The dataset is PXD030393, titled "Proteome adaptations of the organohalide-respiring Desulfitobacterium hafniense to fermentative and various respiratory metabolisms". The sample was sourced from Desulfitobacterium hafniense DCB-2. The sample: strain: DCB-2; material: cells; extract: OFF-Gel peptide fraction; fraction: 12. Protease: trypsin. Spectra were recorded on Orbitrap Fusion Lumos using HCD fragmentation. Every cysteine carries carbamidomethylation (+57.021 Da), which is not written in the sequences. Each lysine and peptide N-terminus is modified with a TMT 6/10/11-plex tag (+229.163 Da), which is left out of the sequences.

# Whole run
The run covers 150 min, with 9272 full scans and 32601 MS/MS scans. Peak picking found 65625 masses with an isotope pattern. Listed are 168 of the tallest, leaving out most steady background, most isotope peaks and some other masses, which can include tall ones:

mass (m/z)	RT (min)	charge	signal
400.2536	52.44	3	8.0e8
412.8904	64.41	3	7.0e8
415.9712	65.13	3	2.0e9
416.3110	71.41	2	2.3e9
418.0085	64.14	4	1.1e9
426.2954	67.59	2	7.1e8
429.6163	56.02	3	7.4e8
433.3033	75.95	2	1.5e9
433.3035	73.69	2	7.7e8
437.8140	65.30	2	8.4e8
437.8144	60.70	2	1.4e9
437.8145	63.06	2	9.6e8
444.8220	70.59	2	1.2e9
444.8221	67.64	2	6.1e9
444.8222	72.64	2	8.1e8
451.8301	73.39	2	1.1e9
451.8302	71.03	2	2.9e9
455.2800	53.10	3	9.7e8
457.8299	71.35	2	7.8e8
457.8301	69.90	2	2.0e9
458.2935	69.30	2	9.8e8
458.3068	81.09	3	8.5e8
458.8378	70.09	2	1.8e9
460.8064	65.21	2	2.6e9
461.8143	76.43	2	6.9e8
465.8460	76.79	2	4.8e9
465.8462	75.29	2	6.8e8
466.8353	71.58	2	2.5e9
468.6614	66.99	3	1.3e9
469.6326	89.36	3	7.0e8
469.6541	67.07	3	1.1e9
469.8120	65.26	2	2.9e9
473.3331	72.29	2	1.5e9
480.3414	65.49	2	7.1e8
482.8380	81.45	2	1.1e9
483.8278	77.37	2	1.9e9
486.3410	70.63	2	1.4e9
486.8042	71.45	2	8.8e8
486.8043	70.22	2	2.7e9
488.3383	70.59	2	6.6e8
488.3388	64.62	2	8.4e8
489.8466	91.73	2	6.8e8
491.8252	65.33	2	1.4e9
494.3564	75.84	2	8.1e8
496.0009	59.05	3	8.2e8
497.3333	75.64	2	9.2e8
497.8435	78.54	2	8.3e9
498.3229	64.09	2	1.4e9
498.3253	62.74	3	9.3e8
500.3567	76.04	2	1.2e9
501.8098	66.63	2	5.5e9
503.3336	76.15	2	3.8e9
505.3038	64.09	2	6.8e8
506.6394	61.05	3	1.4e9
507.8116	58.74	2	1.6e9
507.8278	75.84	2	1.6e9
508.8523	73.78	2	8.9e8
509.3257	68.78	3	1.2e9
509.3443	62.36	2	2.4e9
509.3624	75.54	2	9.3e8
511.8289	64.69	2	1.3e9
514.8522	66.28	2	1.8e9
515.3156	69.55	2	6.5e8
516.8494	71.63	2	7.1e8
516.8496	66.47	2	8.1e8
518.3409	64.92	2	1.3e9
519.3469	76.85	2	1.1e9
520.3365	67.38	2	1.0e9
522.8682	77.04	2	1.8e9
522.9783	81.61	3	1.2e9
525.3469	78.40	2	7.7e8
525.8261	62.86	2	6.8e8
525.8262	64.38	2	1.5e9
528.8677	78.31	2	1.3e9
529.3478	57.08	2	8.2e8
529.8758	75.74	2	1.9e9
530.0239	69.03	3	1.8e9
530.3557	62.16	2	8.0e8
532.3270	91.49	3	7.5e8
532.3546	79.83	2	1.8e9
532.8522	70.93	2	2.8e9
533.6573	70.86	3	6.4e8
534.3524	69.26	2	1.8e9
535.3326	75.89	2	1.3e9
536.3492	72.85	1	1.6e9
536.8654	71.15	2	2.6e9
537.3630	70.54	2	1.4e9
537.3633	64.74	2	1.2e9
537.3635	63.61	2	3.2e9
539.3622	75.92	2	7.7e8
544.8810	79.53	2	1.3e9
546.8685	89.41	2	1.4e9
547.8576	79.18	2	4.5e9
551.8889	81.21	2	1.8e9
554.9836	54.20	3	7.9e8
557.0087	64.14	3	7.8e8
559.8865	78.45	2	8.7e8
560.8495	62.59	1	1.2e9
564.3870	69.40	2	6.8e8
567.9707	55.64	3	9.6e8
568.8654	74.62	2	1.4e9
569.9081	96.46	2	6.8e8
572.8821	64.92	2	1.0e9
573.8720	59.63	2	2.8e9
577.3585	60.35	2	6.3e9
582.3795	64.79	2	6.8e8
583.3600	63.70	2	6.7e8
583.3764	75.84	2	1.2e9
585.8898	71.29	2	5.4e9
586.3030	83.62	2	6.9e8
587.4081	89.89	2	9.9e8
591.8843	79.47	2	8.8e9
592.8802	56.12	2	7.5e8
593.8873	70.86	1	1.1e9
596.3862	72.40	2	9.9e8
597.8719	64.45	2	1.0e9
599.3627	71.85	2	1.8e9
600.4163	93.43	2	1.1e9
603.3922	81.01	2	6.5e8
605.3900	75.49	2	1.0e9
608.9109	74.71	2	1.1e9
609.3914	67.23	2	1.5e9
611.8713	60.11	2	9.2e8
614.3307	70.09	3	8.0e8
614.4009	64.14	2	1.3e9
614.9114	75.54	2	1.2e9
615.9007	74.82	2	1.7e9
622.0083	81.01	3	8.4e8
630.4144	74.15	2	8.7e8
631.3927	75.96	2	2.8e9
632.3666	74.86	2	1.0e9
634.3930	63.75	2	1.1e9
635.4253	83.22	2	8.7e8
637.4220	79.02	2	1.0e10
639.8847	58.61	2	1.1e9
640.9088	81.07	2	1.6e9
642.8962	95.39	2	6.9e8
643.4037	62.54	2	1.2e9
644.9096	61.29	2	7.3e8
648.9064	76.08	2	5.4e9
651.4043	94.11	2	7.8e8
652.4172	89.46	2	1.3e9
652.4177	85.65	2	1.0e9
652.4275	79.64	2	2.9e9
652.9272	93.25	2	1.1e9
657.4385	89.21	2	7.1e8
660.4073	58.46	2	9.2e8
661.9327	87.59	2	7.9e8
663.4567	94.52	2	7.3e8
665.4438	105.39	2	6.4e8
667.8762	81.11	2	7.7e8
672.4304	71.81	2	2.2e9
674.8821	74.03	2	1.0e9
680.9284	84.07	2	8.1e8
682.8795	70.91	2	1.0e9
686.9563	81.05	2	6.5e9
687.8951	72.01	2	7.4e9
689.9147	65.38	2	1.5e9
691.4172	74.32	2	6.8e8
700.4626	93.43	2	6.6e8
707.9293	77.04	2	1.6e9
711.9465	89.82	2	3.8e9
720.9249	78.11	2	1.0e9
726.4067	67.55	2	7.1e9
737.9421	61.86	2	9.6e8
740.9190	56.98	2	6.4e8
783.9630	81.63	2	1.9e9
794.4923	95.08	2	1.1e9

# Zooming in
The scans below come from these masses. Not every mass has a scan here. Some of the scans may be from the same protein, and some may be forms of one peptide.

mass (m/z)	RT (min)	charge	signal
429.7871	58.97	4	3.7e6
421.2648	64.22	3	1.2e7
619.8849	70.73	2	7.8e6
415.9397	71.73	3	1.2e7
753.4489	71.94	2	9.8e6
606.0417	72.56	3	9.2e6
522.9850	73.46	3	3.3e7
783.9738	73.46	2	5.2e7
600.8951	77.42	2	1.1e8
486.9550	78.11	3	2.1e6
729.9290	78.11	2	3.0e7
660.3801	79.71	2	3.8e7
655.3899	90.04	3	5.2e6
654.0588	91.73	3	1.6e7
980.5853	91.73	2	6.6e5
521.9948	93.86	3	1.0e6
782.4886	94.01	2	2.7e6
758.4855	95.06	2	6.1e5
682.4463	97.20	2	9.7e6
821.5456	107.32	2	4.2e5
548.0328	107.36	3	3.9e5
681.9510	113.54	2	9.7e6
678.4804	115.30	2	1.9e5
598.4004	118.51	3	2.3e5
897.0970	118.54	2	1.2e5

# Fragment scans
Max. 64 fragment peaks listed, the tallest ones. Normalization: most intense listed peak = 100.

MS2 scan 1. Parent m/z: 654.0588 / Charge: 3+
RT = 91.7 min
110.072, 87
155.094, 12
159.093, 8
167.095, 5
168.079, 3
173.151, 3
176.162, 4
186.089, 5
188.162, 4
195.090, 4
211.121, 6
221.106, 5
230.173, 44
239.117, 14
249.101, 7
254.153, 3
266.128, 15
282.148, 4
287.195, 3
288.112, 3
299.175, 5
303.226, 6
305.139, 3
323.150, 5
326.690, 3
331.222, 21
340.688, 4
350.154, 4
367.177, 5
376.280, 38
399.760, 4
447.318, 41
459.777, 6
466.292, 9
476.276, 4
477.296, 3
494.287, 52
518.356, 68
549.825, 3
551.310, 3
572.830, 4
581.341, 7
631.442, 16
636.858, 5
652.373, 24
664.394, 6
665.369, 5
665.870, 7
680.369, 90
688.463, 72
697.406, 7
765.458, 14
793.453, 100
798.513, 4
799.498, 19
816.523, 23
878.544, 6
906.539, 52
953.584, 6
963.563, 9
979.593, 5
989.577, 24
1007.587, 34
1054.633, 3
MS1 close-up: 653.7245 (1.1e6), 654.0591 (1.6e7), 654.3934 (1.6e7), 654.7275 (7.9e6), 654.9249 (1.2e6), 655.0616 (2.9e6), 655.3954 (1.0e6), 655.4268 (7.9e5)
Ion assignments: [(376.280, "y1"), (447.318, "y2"), (518.356, "y3"), (631.442, "y4"), (688.463, "y5"), (816.523, "y6"), (953.584, "y7"), (477.296, "y7²⁺"), (1054.633, "y8"), (331.222, "b1"), (494.287, "b2"), (680.369, "b3"), (793.453, "b4"), (906.539, "b5"), (1007.587, "b6"), (572.830, "b7²⁺"), (636.858, "b8²⁺"), (665.369, "b9²⁺"), (799.498, "y6-NH3"), (476.276, "b2-H2O"), (989.577, "b6-H2O"), (303.226, "a1"), (466.292, "a2"), (652.373, "a3"), (765.458, "a4"), (878.544, "a5"), (979.593, "a6"), (186.089, "int(QG)"), (211.121, "int(TH-CO)"), (221.106, "int(TH-H2O)"), (239.117, "int(TH)"), (266.128, "int(HQ)"), (299.175, "int(QGI)"), (323.150, "int(HQG)"), (350.154, "int(YW)"), (367.177, "int(THQ)"), (110.072, "H immonium"), (159.093, "W immonium"), (230.173, "tag ion"), (665.870, "b9²⁺ M+1")]
Call: TYWLLTHQGIAAK - 0.99
Protein: Carboxyl-terminal protease (Dhaf_4427, B8FVN0)

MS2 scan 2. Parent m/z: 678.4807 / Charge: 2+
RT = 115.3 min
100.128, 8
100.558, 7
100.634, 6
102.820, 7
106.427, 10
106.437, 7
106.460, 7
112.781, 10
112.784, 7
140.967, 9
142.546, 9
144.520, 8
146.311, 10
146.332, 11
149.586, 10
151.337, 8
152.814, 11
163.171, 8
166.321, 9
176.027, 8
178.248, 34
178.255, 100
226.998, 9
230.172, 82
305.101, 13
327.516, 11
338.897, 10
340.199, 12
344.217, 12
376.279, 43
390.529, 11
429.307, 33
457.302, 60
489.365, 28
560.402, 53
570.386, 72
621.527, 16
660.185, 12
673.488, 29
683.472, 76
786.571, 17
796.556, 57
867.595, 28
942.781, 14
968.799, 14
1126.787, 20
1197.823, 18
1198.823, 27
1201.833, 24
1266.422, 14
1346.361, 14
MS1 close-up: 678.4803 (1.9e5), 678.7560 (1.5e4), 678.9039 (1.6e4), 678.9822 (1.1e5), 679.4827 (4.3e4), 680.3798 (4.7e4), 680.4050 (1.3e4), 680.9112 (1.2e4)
Ion assignments: [(376.279, "y1"), (489.365, "y2"), (560.402, "y3"), (673.488, "y4"), (786.571, "y5"), (344.217, "b2"), (457.302, "b3"), (570.386, "b4"), (683.472, "b5"), (796.556, "b6"), (867.595, "b7"), (429.307, "a3"), (230.172, "tag ion")]
Call: GGLLILAIK - 0.99
Protein: histidine kinase (Dhaf_3688, B8FR17)

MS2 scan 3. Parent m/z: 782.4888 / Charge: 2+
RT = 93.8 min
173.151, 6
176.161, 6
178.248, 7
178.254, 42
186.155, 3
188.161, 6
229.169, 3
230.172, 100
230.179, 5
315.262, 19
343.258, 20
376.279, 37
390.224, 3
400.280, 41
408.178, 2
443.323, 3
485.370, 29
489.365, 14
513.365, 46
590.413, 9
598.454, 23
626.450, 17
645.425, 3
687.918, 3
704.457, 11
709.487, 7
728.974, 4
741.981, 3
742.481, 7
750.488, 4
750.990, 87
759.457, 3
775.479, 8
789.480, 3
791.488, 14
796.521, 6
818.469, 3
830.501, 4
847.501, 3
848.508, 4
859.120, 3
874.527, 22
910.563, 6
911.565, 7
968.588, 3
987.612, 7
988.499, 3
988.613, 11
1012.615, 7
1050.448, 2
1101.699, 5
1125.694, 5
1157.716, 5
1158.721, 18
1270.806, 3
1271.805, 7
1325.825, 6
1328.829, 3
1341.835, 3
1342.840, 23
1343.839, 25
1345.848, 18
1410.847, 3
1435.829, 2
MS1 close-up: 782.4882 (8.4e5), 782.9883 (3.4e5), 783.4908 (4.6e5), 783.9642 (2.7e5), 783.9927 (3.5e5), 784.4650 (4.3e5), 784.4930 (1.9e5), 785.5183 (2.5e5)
Ion assignments: [(376.279, "y1"), (489.365, "y2"), (590.413, "y3"), (704.457, "y4"), (791.488, "y5"), (343.258, "b1"), (400.280, "b2"), (513.365, "b3"), (626.450, "b4"), (874.527, "y6-CH4SO"), (987.612, "y7-CH4SO"), (1157.716, "y9-CH4SO"), (709.487, "b5-CH4SO"), (796.521, "b6-CH4SO"), (910.563, "b7-CH4SO"), (315.262, "a1"), (485.370, "a3"), (598.454, "a4"), (750.488, "parent-CH4SO²⁺"), (230.172, "tag ion")]
Call: LGLIM[Oxidation]SNTLK - 0.99
Protein: histidine kinase (Dhaf_2790, B8FX95)

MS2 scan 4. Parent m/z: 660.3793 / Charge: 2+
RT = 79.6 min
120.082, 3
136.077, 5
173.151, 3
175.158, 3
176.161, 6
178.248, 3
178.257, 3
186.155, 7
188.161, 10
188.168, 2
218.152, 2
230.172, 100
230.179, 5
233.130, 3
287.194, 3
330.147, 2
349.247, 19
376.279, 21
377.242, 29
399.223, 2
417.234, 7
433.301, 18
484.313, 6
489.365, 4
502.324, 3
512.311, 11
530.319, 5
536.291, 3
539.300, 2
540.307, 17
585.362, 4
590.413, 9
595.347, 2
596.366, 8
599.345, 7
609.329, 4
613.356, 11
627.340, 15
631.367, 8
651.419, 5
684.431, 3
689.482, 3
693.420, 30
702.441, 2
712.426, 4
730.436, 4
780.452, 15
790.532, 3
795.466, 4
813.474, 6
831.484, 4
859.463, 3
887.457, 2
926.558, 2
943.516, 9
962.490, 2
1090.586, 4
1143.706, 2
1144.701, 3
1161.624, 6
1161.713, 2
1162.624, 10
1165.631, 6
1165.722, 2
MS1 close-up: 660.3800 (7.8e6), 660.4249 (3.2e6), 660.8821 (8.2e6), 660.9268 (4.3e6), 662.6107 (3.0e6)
Ion assignments: [(376.279, "y1"), (433.301, "y2"), (596.366, "y3"), (693.420, "y4"), (780.452, "y5"), (943.516, "y6"), (377.242, "b1"), (540.307, "b2"), (627.340, "b3"), (887.457, "b5"), (609.329, "b3-H2O"), (349.247, "a1"), (512.311, "a2"), (599.345, "a3"), (859.463, "a5"), (120.082, "F immonium"), (136.077, "Y immonium"), (230.172, "tag ion")]
Call: FYSPYGK - 0.95
Protein: Carboxyl-terminal protease (Dhaf_4427, B8FVN0)

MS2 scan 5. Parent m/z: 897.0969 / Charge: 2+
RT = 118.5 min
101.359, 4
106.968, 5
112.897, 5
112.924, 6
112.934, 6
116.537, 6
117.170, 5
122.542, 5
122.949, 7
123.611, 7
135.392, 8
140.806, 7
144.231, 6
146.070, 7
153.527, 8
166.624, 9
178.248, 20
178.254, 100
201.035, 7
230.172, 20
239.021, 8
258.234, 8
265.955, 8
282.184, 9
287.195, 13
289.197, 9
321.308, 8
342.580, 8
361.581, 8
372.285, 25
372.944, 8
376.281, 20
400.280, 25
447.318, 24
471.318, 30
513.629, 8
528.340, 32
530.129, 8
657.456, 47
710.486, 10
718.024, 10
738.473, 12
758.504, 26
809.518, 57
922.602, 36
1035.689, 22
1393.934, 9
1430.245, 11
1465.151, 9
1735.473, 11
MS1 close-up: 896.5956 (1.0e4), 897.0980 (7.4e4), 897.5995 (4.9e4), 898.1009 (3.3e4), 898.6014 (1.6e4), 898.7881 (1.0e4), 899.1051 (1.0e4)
Ion assignments: [(376.281, "y1"), (447.318, "y2"), (657.456, "y4"), (758.504, "y5"), (287.195, "b1"), (400.280, "b2"), (471.318, "b3"), (528.340, "b4"), (738.473, "b6"), (809.518, "b7"), (922.602, "b8"), (1035.689, "b9"), (372.285, "a2"), (710.486, "a6"), (282.184, "int(PLA)"), (230.172, "tag ion")]
Call: GIAGPLAIITPIAK - 0.99
Protein: Methyl-accepting chemotaxis sensory transducer (Dhaf_4516, B8FWL9)

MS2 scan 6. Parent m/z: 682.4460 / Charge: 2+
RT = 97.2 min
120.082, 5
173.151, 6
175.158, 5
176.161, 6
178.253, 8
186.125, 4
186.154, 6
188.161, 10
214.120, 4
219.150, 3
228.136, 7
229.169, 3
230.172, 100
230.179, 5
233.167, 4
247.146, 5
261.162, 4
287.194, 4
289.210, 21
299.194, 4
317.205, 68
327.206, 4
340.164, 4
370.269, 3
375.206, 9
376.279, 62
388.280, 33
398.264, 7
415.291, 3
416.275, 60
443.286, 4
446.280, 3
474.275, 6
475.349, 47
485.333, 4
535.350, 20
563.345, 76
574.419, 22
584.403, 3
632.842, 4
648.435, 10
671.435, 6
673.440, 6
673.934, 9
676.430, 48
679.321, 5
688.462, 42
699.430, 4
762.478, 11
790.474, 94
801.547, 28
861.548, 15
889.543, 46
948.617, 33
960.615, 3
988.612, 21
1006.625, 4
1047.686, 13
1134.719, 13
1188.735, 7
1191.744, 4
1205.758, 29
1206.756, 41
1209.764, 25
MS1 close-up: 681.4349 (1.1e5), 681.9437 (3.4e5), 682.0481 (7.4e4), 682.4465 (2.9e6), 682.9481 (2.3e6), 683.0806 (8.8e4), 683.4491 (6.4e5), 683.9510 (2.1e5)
Ion assignments: [(376.279, "y1"), (475.349, "y2"), (574.419, "y3"), (688.462, "y4"), (801.547, "y5"), (948.617, "y6"), (1047.686, "y7"), (317.205, "b1"), (416.275, "b2"), (563.345, "b3"), (676.430, "b4"), (790.474, "b5"), (889.543, "b6"), (988.612, "b7"), (671.435, "y4-NH3"), (398.264, "b2-H2O"), (289.210, "a1"), (388.280, "a2"), (535.350, "a3"), (648.435, "a4"), (762.478, "a5"), (861.548, "a6"), (960.615, "a7"), (673.440, "parent-H2O²⁺"), (673.934, "parent-NH3²⁺"), (186.125, "int(NV-CO)"), (214.120, "int(NV)"), (219.150, "int(VF-CO)"), (228.136, "int(LN)"), (233.167, "int(FL-CO)"), (247.146, "int(VF)"), (261.162, "int(FL)"), (327.206, "int(LNV)"), (375.206, "int(FLN)"), (474.275, "int(VFLN)"), (120.082, "F immonium"), (230.172, "tag ion")]
Call: SVFLNVVK - 0.99
Protein: AAA ATPase (Dhaf_2042, B8FRU1)

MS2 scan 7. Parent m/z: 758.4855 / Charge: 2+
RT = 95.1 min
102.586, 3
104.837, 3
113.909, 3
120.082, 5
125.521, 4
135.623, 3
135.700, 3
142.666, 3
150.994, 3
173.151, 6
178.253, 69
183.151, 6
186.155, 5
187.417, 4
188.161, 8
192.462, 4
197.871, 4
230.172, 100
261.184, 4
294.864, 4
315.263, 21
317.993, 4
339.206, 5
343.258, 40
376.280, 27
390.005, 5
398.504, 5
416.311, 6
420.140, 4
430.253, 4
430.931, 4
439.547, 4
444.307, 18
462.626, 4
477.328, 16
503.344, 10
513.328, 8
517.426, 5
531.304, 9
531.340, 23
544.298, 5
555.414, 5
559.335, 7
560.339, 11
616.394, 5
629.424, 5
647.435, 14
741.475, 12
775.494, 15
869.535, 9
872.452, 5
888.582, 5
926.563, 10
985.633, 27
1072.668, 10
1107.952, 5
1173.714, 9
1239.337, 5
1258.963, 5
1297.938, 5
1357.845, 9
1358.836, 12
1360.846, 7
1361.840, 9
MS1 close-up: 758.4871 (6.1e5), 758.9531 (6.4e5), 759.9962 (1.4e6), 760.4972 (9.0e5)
Ion assignments: [(376.280, "y1"), (477.328, "y2"), (647.435, "y4"), (775.494, "y5"), (888.582, "y6"), (985.633, "y7"), (1072.668, "y8"), (1173.714, "y9"), (343.258, "b1"), (444.307, "b2"), (531.340, "b3"), (741.475, "b5"), (869.535, "b6"), (926.563, "b7"), (629.424, "y4-H2O"), (513.328, "b3-H2O"), (315.263, "a1"), (416.311, "a2"), (503.344, "a3"), (339.206, "int(PLQ)"), (230.172, "tag ion")]
Call: LTSPLQGLTK - 0.99
Protein: histidine kinase (Dhaf_1366, B8G2A4)

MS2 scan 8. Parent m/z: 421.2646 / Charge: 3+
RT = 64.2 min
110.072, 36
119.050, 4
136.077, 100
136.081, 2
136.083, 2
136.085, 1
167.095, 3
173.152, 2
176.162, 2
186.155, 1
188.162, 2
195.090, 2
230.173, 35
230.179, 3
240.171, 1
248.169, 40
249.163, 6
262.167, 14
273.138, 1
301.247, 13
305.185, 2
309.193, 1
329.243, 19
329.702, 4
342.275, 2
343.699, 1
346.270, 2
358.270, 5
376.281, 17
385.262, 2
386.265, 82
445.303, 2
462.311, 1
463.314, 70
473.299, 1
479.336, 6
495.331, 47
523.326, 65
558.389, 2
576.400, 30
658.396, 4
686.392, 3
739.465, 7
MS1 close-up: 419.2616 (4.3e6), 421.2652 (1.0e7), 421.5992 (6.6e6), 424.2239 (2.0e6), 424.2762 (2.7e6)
Ion assignments: [(376.281, "y1"), (463.314, "y2"), (576.400, "y3"), (739.465, "y4"), (329.243, "b1"), (386.265, "b2"), (523.326, "b3"), (262.167, "b3²⁺"), (686.392, "b4"), (343.699, "b4²⁺"), (445.303, "y2-H2O"), (558.389, "y3-H2O"), (301.247, "a1"), (358.270, "a2"), (495.331, "a3"), (658.396, "a4"), (167.095, "int(GH-CO)"), (195.090, "int(GH)"), (110.072, "H immonium"), (136.077, "Y immonium"), (230.173, "tag ion")]
Call: VGHYLSK - 0.99
Protein: Methyl-accepting chemotaxis sensory transducer (Dhaf_4516, B8FWL9)

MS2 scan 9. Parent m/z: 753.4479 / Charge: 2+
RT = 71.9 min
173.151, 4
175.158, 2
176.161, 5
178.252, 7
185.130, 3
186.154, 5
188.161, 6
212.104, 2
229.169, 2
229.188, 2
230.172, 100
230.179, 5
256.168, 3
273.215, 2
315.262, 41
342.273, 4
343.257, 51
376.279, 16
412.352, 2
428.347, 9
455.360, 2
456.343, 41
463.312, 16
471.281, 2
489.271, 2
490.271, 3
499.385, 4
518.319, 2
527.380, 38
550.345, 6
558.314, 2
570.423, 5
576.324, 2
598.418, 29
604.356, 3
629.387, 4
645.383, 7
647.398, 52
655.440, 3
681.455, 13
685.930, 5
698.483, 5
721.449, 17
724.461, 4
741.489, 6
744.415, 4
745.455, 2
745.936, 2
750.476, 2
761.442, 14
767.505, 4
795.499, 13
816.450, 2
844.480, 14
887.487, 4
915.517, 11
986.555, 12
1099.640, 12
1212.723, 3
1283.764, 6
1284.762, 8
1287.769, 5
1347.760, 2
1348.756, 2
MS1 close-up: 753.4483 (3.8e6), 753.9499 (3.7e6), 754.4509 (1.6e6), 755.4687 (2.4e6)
Ion assignments: [(376.279, "y1"), (463.312, "y2"), (550.345, "y3"), (647.398, "y4"), (761.442, "y5"), (343.257, "b1"), (456.343, "b2"), (527.380, "b3"), (598.418, "b4"), (745.455, "b5"), (629.387, "y4-H2O"), (744.415, "y5-NH3"), (844.480, "y6-CH4SO"), (915.517, "y7-CH4SO"), (986.555, "y8-CH4SO"), (1099.640, "y9-CH4SO"), (681.455, "b5-CH4SO"), (795.499, "b6-CH4SO"), (315.262, "a1"), (428.347, "a2"), (499.385, "a3"), (570.423, "a4"), (721.449, "parent-CH4SO²⁺"), (185.130, "int(LA)"), (212.104, "int(NP)"), (256.168, "int(LAA)"), (230.172, "tag ion")]
Call: ILAAM[Oxidation]NPSSK - 0.99
Protein: AAA ATPase (Dhaf_2042, B8FRU1)

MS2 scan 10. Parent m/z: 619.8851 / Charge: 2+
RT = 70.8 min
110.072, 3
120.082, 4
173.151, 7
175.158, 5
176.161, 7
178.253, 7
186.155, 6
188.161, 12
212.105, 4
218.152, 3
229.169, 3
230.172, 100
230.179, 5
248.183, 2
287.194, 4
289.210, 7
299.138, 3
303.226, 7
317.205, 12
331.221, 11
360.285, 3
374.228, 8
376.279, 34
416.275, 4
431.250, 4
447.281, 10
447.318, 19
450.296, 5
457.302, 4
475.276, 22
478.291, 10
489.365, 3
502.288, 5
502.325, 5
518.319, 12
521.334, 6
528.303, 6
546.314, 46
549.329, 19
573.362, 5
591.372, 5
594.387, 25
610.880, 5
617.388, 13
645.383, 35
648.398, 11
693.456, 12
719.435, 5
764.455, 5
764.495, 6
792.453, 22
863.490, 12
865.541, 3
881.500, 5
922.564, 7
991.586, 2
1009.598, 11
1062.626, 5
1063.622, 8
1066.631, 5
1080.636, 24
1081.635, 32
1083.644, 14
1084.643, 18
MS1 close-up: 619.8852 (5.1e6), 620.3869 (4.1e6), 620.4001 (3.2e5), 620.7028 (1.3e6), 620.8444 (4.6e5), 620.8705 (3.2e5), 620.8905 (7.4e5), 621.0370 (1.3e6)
Ion assignments: [(376.279, "y1"), (447.318, "y2"), (594.387, "y3"), (693.456, "y4"), (764.495, "y5"), (865.541, "y6"), (922.564, "y7"), (317.205, "b1"), (374.228, "b2"), (475.276, "b3"), (546.314, "b4"), (645.383, "b5"), (792.453, "b6"), (863.490, "b7"), (528.303, "b4-H2O"), (289.210, "a1"), (447.281, "a3"), (518.319, "a4"), (617.388, "a5"), (764.455, "a6"), (610.880, "parent-H2O²⁺"), (120.082, "F immonium"), (230.172, "tag ion")]
Call: SGTAVFAK - 0.99
Protein: Exodeoxyribonuclease III Xth (Dhaf_4586, B8FWT9)

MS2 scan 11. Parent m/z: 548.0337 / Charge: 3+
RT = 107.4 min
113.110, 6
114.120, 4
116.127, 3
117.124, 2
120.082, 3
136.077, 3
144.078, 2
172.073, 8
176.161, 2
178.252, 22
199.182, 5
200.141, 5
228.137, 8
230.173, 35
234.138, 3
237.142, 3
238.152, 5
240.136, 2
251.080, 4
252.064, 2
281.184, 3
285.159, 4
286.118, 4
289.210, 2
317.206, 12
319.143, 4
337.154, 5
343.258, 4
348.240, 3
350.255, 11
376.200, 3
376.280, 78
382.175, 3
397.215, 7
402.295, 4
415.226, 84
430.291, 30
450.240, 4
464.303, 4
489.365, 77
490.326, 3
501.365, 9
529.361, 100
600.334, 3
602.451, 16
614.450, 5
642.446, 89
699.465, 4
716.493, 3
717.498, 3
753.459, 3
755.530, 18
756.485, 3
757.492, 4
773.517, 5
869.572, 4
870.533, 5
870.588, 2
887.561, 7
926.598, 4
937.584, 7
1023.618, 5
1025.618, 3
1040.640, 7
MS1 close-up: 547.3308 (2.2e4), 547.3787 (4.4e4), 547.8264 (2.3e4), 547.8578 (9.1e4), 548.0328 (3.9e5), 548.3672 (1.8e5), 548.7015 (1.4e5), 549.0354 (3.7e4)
Ion assignments: [(376.280, "y1"), (489.365, "y2"), (602.451, "y3"), (716.493, "y4"), (773.517, "y5"), (887.561, "y6"), (317.206, "b1"), (430.291, "b2"), (529.361, "b3"), (642.446, "b4"), (755.530, "b5"), (869.572, "b6"), (926.598, "b7"), (1040.640, "b8"), (699.465, "y4-NH3"), (756.485, "y5-NH3"), (870.533, "y6-NH3"), (1023.618, "b8-NH3"), (289.210, "a1"), (402.295, "a2"), (501.365, "a3"), (614.450, "a4"), (144.078, "int(NG-CO)"), (172.073, "int(NG)"), (200.141, "int(IN-CO)"), (228.137, "int(IN)"), (285.159, "int(ING)"), (286.118, "int(NGN)"), (230.173, "tag ion")]
Call: SLVIINGNLLK - 0.99
Protein: AAA ATPase (Dhaf_2042, B8FRU1)

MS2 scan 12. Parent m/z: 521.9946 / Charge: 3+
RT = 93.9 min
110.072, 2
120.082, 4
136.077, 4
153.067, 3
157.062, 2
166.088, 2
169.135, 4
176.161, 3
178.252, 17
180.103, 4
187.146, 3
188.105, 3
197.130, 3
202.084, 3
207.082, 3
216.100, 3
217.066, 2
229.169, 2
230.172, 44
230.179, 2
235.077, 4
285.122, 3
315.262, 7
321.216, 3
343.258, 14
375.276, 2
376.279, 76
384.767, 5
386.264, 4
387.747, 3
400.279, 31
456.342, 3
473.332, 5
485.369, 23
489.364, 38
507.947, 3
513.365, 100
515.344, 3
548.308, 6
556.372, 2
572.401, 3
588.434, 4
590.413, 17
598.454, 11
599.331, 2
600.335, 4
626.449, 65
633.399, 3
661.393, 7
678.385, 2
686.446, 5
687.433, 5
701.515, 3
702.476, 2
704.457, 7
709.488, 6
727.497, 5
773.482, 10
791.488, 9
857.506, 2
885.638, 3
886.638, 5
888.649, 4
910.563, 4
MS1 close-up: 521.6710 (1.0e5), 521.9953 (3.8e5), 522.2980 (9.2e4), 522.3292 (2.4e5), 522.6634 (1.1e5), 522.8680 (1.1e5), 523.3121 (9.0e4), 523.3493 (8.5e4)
Same neutral mass as scan 3, in a different charge state and at about the same time. Shared peaks include scan 3's b2, b3, b4, y1, y2, y3, y4 and y5.
Ion assignments: [(376.279, "y1"), (489.364, "y2"), (590.413, "y3"), (704.457, "y4"), (791.488, "y5"), (343.258, "b1"), (400.279, "b2"), (513.365, "b3"), (626.449, "b4"), (773.482, "b5"), (572.401, "y3-H2O"), (686.446, "y4-H2O"), (687.433, "y4-NH3"), (709.488, "b5-CH4SO"), (910.563, "b7-CH4SO"), (315.262, "a1"), (485.369, "a3"), (598.454, "a4"), (188.105, "int(NT-CO)"), (202.084, "int(SN)"), (207.082, "int(M[Oxidation]S-CO)"), (216.100, "int(NT)"), (217.066, "int(M[Oxidation]S-H2O)"), (235.077, "int(M[Oxidation]S)"), (230.172, "tag ion")]
Call: LGLIM[Oxidation]SNTLK - 0.99
Protein: histidine kinase (Dhaf_2790, B8FX95)

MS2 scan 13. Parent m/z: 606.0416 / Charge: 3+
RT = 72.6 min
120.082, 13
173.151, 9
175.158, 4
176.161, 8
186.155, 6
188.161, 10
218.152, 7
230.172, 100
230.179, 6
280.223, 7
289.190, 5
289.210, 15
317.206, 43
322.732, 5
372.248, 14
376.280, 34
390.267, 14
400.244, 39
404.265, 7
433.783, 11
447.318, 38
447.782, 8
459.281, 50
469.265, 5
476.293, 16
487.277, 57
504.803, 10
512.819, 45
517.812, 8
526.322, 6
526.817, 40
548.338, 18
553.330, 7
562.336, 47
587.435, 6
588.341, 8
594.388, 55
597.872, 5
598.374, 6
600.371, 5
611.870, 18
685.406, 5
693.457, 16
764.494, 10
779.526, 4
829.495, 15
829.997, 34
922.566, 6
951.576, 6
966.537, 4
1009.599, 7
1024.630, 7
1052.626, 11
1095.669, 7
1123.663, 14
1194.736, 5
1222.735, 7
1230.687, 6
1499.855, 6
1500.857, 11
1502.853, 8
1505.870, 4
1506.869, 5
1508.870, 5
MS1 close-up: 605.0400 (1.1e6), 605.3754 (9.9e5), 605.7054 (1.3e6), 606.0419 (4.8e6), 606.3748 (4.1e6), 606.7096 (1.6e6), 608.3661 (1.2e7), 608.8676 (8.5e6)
Against scan 10, this peptide measures about 577.35 Da heavier. Recurring here: scan 10's y1, y2, y3, y4, y5 and y7. Shifted by that mass: scan 10's b2 to 951.576 (b5 here), b3 to 1052.626 (b6 here), b4 to 1123.663 (b7 here), b5 to 1222.735 (b8 here).
Ion assignments: [(376.280, "y1"), (447.318, "y2"), (594.388, "y3"), (693.457, "y4"), (764.494, "y5"), (922.566, "y7"), (1009.599, "y8"), (587.435, "b1"), (322.732, "b2²⁺"), (404.265, "b3²⁺"), (447.782, "b4²⁺"), (951.576, "b5"), (476.293, "b5²⁺"), (1052.626, "b6"), (526.817, "b6²⁺"), (1123.663, "b7"), (562.336, "b7²⁺"), (1222.735, "b8"), (611.870, "b8²⁺"), (685.406, "b9²⁺"), (517.812, "b6-H2O²⁺"), (553.330, "b7-H2O²⁺"), (779.526, "a3"), (1024.630, "a6"), (1095.669, "a7"), (1194.736, "a8"), (600.371, "parent-NH3³⁺"), (120.082, "F immonium"), (230.172, "tag ion")]
Call: KGYSGTAVFAK - 0.99
Protein: Exodeoxyribonuclease III Xth (Dhaf_4586, B8FWT9)

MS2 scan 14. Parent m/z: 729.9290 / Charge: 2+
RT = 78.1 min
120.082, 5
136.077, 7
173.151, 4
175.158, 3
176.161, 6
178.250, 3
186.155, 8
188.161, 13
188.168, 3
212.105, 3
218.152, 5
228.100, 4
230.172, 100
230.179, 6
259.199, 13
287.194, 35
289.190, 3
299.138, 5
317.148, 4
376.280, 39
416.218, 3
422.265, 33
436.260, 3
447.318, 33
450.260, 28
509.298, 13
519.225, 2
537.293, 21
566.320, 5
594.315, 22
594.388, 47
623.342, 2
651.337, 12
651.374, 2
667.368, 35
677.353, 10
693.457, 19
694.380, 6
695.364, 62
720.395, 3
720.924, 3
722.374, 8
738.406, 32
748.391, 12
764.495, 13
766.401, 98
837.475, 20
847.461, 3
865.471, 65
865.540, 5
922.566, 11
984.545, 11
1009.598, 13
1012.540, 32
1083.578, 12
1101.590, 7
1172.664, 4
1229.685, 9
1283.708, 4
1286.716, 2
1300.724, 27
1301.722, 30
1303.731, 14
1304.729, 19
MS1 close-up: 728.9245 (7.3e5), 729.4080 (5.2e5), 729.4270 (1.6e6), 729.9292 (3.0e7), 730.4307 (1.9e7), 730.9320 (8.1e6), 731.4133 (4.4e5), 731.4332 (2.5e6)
Relative to scan 10, the neutral mass is about 220.09 Da heavier. The peaks in common include scan 10's y1, y2, y3, y4, y5, y6 and y7. Moved by the same mass: that scan's b1 to 537.293 (b3 here), b2 to 594.315 (b4 here), b3 to 695.364 (b5 here), b4 to 766.401 (b6 here), b5 to 865.471 (b7 here).
Ion assignments: [(376.280, "y1"), (447.318, "y2"), (594.388, "y3"), (693.457, "y4"), (764.495, "y5"), (865.540, "y6"), (922.566, "y7"), (1009.598, "y8"), (1172.664, "y9"), (287.194, "b1"), (450.260, "b2"), (537.293, "b3"), (594.315, "b4"), (695.364, "b5"), (766.401, "b6"), (865.471, "b7"), (1012.540, "b8"), (1083.578, "b9"), (677.353, "b5-H2O"), (748.391, "b6-H2O"), (847.461, "b7-H2O"), (259.199, "a1"), (422.265, "a2"), (509.298, "a3"), (566.320, "a4"), (667.368, "a5"), (738.406, "a6"), (837.475, "a7"), (984.545, "a8"), (720.924, "parent-H2O²⁺"), (317.148, "int(SGTA)"), (120.082, "F immonium"), (136.077, "Y immonium"), (230.172, "tag ion")]
Call: GYSGTAVFAK - 0.99
Protein: Exodeoxyribonuclease III Xth (Dhaf_4586, B8FWT9)

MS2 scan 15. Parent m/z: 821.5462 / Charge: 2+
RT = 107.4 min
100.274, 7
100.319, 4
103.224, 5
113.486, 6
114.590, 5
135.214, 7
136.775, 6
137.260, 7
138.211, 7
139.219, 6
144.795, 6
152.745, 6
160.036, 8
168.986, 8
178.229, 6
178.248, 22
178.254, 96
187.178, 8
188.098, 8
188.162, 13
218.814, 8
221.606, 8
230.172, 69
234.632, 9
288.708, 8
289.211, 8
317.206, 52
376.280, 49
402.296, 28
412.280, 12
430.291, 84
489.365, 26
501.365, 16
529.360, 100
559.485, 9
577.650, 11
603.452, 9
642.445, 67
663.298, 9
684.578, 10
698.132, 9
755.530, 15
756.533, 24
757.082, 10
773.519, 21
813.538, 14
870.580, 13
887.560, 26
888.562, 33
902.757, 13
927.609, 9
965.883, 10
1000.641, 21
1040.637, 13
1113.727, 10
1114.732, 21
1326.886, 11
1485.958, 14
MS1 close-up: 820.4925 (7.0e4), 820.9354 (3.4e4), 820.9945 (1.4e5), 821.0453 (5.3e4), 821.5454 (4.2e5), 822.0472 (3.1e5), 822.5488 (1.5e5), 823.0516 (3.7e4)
The same neutral mass as scan 11, at another charge and at about the same time. The peaks in common include that scan's b3, b4, b5, b8, y1, y2, y5 and y6.
Ion assignments: [(376.280, "y1"), (489.365, "y2"), (773.519, "y5"), (887.560, "y6"), (1000.641, "y7"), (1113.727, "y8"), (317.206, "b1"), (430.291, "b2"), (529.360, "b3"), (642.445, "b4"), (755.530, "b5"), (1040.637, "b8"), (412.280, "b2-H2O"), (289.211, "a1"), (402.296, "a2"), (501.365, "a3"), (230.172, "tag ion")]
Call: SLVIINGNLLK - 0.99
Protein: AAA ATPase (Dhaf_2042, B8FRU1)

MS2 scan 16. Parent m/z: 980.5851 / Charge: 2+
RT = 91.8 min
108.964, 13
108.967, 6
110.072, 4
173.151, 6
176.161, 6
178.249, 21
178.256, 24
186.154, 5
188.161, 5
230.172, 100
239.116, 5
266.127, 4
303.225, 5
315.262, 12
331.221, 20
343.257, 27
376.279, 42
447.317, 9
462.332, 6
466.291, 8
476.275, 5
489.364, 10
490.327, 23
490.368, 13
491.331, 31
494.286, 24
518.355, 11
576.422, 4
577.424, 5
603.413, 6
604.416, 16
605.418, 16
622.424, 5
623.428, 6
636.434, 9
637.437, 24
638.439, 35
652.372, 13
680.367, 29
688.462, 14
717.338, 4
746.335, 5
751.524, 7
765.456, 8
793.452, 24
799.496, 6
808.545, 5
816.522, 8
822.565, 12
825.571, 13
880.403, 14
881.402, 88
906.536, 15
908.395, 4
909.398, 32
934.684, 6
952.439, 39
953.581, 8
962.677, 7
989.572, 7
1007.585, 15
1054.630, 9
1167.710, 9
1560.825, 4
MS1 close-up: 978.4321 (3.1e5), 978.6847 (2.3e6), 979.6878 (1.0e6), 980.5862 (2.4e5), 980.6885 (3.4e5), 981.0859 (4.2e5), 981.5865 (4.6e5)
Same neutral mass as scan 1, at another charge and at about the same time. Shared peaks include that scan's b6, y1, y2, y3, y5, y6, y7 and y8.
Ion assignments: [(376.279, "y1"), (447.317, "y2"), (518.355, "y3"), (688.462, "y5"), (816.522, "y6"), (953.581, "y7"), (1054.630, "y8"), (1167.710, "y9"), (331.221, "b1"), (494.286, "b2"), (680.367, "b3"), (793.452, "b4"), (906.536, "b5"), (1007.585, "b6"), (799.496, "y6-NH3"), (476.275, "b2-H2O"), (989.572, "b6-H2O"), (303.225, "a1"), (466.291, "a2"), (652.372, "a3"), (765.456, "a4"), (110.072, "H immonium"), (230.172, "tag ion")]
Call: TYWLLTHQGIAAK - 0.99
Protein: Carboxyl-terminal protease (Dhaf_4427, B8FVN0)

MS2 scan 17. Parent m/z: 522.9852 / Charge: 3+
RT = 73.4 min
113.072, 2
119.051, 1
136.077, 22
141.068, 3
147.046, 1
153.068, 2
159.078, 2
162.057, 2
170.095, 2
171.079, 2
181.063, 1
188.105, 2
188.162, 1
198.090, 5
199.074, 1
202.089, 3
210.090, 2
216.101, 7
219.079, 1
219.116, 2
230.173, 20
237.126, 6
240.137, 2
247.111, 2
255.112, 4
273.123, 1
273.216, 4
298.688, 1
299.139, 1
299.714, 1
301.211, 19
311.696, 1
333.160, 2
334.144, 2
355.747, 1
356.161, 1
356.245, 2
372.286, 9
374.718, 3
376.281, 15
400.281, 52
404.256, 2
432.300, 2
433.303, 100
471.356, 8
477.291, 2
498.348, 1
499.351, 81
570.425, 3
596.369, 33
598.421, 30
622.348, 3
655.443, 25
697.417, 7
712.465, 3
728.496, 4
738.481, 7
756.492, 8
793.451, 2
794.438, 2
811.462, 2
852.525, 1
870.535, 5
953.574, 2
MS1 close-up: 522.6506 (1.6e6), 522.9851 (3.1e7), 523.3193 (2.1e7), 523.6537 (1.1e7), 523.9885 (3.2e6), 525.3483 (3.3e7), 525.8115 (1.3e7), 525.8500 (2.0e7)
Ion assignments: [(376.281, "y1"), (433.303, "y2"), (596.369, "y3"), (298.688, "y3²⁺"), (697.417, "y4"), (811.462, "y5"), (301.211, "b1"), (400.281, "b2"), (499.351, "b3"), (598.421, "b4"), (655.443, "b5"), (756.492, "b6"), (870.535, "b7"), (793.451, "y5-H2O"), (794.438, "y5-NH3"), (738.481, "b6-H2O"), (852.525, "b7-H2O"), (953.574, "b8-H2O"), (273.216, "a1"), (372.286, "a2"), (471.356, "a3"), (570.425, "a4"), (728.496, "a6"), (141.068, "int(GT-H2O)"), (159.078, "int(GT)"), (188.105, "int(TN-CO)"), (198.090, "int(TN-H2O)"), (216.101, "int(TN)"), (255.112, "int(GTN-H2O)"), (273.123, "int(GTN)"), (136.077, "Y immonium"), (230.173, "tag ion")]
Call: AVVVGTNTYGK - 0.99
Protein: Carboxyl-terminal protease (Dhaf_4427, B8FVN0)

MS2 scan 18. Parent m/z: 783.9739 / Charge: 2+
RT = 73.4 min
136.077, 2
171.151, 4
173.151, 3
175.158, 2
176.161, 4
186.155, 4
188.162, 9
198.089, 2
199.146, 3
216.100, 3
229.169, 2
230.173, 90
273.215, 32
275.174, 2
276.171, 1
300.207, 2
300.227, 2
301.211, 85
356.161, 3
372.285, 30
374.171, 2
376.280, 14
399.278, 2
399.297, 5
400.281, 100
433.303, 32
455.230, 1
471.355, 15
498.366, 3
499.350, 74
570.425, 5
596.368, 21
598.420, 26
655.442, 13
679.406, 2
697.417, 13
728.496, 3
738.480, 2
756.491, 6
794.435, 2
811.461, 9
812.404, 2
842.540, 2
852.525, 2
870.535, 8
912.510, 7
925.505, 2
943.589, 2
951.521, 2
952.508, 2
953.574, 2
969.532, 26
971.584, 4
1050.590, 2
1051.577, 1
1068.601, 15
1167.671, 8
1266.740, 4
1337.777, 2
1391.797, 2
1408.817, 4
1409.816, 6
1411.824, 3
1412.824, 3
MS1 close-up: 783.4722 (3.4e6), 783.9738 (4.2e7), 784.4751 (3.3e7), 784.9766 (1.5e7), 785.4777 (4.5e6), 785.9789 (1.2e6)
Same neutral mass as scan 17, at another charge and at about the same time. The peaks in common include that scan's b5, b6, b7, y1, y2, y3, y4 and y5.
Ion assignments: [(376.280, "y1"), (433.303, "y2"), (596.368, "y3"), (697.417, "y4"), (811.461, "y5"), (912.510, "y6"), (969.532, "y7"), (1068.601, "y8"), (1167.671, "y9"), (1266.740, "y10"), (301.211, "b1"), (400.281, "b2"), (499.350, "b3"), (598.420, "b4"), (655.442, "b5"), (756.491, "b6"), (870.535, "b7"), (971.584, "b8"), (679.406, "y4-H2O"), (794.435, "y5-NH3"), (951.521, "y7-H2O"), (952.508, "y7-NH3"), (1050.590, "y8-H2O"), (1051.577, "y8-NH3"), (738.480, "b6-H2O"), (852.525, "b7-H2O"), (953.574, "b8-H2O"), (273.215, "a1"), (372.285, "a2"), (471.355, "a3"), (570.425, "a4"), (728.496, "a6"), (842.540, "a7"), (943.589, "a8"), (171.151, "int(VV-CO)"), (198.089, "int(TN-H2O)"), (199.146, "int(VV)"), (216.100, "int(TN)"), (374.171, "int(GTNT)"), (136.077, "Y immonium"), (230.173, "tag ion")]
Call: AVVVGTNTYGK - 0.99
Protein: Carboxyl-terminal protease (Dhaf_4427, B8FVN0)

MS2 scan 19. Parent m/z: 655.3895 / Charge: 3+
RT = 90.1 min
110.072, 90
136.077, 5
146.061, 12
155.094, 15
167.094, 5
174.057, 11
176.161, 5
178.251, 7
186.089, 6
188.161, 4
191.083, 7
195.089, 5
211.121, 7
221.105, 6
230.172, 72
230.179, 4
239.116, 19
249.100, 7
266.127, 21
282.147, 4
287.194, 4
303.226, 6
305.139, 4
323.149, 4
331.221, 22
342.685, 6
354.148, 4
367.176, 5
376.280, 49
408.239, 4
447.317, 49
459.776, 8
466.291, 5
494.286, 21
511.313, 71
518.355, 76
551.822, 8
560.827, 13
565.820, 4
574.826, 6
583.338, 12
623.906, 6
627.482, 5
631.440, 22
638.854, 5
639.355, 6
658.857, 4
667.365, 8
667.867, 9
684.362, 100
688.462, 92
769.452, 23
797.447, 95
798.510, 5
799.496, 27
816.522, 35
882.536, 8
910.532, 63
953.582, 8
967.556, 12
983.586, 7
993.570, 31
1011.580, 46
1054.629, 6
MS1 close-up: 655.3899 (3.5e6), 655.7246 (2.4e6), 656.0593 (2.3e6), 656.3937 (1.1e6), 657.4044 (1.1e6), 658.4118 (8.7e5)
Compared with scan 16, the neutral mass is about 3.99 Da heavier. Shared peaks include scan 16's b2, y1, y2, y3, y5, y6, y7 and y8. Moved by the same mass: scan 16's b3 to 684.362, b4 to 797.447, b5 to 910.532, b6 to 1011.580.
Ion assignments: [(376.280, "y1"), (447.317, "y2"), (518.355, "y3"), (631.440, "y4"), (688.462, "y5"), (816.522, "y6"), (953.582, "y7"), (1054.629, "y8"), (331.221, "b1"), (494.286, "b2"), (684.362, "b3"), (797.447, "b4"), (910.532, "b5"), (1011.580, "b6"), (574.826, "b7²⁺"), (638.854, "b8²⁺"), (667.365, "b9²⁺"), (799.496, "y6-NH3"), (993.570, "b6-H2O"), (565.820, "b7-H2O²⁺"), (658.857, "b9-NH3²⁺"), (303.226, "a1"), (466.291, "a2"), (769.452, "a4"), (882.536, "a5"), (983.586, "a6"), (186.089, "int(QG)"), (211.121, "int(TH-CO)"), (221.105, "int(TH-H2O)"), (239.116, "int(TH)"), (266.127, "int(HQ)"), (323.149, "int(HQG)"), (354.148, "int(YW[Trp->Kynurenin])"), (367.176, "int(THQ)"), (110.072, "H immonium"), (136.077, "Y immonium"), (230.172, "tag ion"), (639.355, "b8²⁺ M+1"), (667.867, "b9²⁺ M+1")]
Call: TYW[Trp->Kynurenin]LLTHQGIAAK - 0.90
Protein: Carboxyl-terminal protease (Dhaf_4427, B8FVN0)

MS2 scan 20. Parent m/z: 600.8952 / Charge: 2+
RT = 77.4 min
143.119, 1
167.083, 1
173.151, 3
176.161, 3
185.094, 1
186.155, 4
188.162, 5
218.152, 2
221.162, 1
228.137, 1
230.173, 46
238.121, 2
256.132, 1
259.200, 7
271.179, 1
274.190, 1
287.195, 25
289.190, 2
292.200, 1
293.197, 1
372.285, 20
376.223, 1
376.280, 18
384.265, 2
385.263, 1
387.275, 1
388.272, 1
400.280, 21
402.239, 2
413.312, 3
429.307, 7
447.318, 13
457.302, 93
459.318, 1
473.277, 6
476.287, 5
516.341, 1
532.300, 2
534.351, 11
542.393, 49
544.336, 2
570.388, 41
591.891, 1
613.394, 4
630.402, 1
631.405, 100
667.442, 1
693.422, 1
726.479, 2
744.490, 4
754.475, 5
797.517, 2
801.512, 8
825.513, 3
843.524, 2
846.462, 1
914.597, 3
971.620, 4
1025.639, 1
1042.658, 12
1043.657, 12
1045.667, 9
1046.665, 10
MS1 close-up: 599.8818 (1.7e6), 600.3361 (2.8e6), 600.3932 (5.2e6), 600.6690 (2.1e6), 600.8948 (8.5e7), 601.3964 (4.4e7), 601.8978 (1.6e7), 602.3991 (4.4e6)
Ion assignments: [(376.280, "y1"), (447.318, "y2"), (534.351, "y3"), (631.405, "y4"), (744.490, "y5"), (801.512, "y6"), (914.597, "y7"), (287.195, "b1"), (400.280, "b2"), (457.302, "b3"), (570.388, "b4"), (667.442, "b5"), (754.475, "b6"), (825.513, "b7"), (516.341, "y3-H2O"), (613.394, "y4-H2O"), (726.479, "y5-H2O"), (259.200, "a1"), (372.285, "a2"), (429.307, "a3"), (542.393, "a4"), (797.517, "a7"), (591.891, "parent-H2O²⁺"), (167.083, "int(PS-H2O)"), (185.094, "int(PS)"), (238.121, "int(PSA-H2O)"), (256.132, "int(PSA)"), (230.173, "tag ion")]
Call: GLGIPSAK - 0.99
Protein: NADH dehydrogenase (Ubiquinone) 24 kDa subunit (Dhaf_1396, B8G2D4)

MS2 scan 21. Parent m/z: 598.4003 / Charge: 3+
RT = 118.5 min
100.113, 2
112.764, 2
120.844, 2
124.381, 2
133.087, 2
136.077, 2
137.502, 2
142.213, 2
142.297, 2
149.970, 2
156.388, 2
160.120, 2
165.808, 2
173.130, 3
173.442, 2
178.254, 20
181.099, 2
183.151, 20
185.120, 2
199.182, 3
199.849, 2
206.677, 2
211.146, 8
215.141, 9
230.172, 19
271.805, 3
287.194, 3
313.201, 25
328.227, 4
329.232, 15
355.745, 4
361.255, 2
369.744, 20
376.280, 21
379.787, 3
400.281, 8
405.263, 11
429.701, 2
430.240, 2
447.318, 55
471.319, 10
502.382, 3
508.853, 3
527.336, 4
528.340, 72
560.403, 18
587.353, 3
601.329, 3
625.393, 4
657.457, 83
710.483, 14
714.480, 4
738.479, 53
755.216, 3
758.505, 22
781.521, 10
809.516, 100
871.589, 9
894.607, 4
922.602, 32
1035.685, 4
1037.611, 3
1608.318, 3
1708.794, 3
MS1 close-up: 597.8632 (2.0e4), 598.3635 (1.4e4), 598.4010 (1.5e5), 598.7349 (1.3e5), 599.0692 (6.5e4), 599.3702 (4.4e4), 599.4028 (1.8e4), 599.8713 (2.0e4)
The same neutral mass as scan 5, in a different charge state and at about the same time. The peaks in common include scan 5's b6, b7, b8, b9, y1, y2, y4 and y5.
Ion assignments: [(376.280, "y1"), (447.318, "y2"), (560.403, "y3"), (657.457, "y4"), (329.232, "y4²⁺"), (758.505, "y5"), (871.589, "y6"), (287.194, "b1"), (400.281, "b2"), (471.319, "b3"), (528.340, "b4"), (625.393, "b5"), (738.479, "b6"), (809.516, "b7"), (922.602, "b8"), (1035.685, "b9"), (710.483, "a6"), (781.521, "a7"), (894.607, "a8"), (183.151, "int(PL-CO)"), (211.146, "int(PL)"), (215.141, "int(IT)"), (328.227, "int(IIT)"), (230.172, "tag ion")]
Call: GIAGPLAIITPIAK - 0.99
Protein: Methyl-accepting chemotaxis sensory transducer (Dhaf_4516, B8FWL9)

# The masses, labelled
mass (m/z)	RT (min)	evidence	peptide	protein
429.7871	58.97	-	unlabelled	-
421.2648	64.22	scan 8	VGHYLSK	Methyl-accepting chemotaxis sensory transducer (B8FWL9)
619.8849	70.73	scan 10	SGTAVFAK	Exodeoxyribonuclease III Xth (B8FWT9)
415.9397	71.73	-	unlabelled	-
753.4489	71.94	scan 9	ILAAM[Oxidation]NPSSK	AAA ATPase (B8FRU1)
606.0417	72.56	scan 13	KGYSGTAVFAK	Exodeoxyribonuclease III Xth (B8FWT9)
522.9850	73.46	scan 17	AVVVGTNTYGK	Carboxyl-terminal protease (B8FVN0)
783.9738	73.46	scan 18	AVVVGTNTYGK	Carboxyl-terminal protease (B8FVN0)
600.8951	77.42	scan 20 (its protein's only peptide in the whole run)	GLGIPSAK	NADH dehydrogenase (Ubiquinone) 24 kDa subunit (B8G2D4) (rests on one peptide)
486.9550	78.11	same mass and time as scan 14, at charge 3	GYSGTAVFAK	Exodeoxyribonuclease III Xth (B8FWT9)
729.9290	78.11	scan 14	GYSGTAVFAK	Exodeoxyribonuclease III Xth (B8FWT9)
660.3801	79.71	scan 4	FYSPYGK	Carboxyl-terminal protease (B8FVN0)
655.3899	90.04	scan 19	TYW[Trp->Kynurenin]LLTHQGIAAK	Carboxyl-terminal protease (B8FVN0)
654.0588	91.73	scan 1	TYWLLTHQGIAAK	Carboxyl-terminal protease (B8FVN0)
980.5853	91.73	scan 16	TYWLLTHQGIAAK	Carboxyl-terminal protease (B8FVN0)
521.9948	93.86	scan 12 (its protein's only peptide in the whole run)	LGLIM[Oxidation]SNTLK	histidine kinase (B8FX95) (rests on one peptide)
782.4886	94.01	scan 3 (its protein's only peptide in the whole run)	LGLIM[Oxidation]SNTLK	histidine kinase (B8FX95) (rests on one peptide)
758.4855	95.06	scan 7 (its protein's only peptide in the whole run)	LTSPLQGLTK	histidine kinase (B8G2A4) (rests on one peptide)
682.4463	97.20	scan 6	SVFLNVVK	AAA ATPase (B8FRU1)
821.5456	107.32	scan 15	SLVIINGNLLK	AAA ATPase (B8FRU1)
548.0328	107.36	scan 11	SLVIINGNLLK	AAA ATPase (B8FRU1)
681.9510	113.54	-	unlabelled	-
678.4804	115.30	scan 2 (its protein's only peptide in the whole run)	GGLLILAIK	histidine kinase (B8FR17) (rests on one peptide)
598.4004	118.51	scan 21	GIAGPLAIITPIAK	Methyl-accepting chemotaxis sensory transducer (B8FWL9)
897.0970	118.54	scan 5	GIAGPLAIITPIAK	Methyl-accepting chemotaxis sensory transducer (B8FWL9)

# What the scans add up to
- Scans 1, 4, 16, 17, 18 and 19: 3 peptides of Carboxyl-terminal protease (Dhaf_4427, B8FVN0). These scans cover residues 308-318, 340-346 and 523-535 of its 554 residues.
- Scans 5, 8 and 21: 2 peptides of Methyl-accepting chemotaxis sensory transducer (Dhaf_4516, B8FWL9). These scans cover residues 92-105 and 274-280 of its 285 residues.
- Scans 6, 9, 11 and 15: 3 peptides of AAA ATPase (Dhaf_2042, B8FRU1). These scans cover residues 44-54, 158-167 and 258-265 of its 396 residues.
- Scans 10, 13 and 14: 3 peptides of Exodeoxyribonuclease III Xth (Dhaf_4586, B8FWT9). These scans cover residues 60-70 of its 250 residues.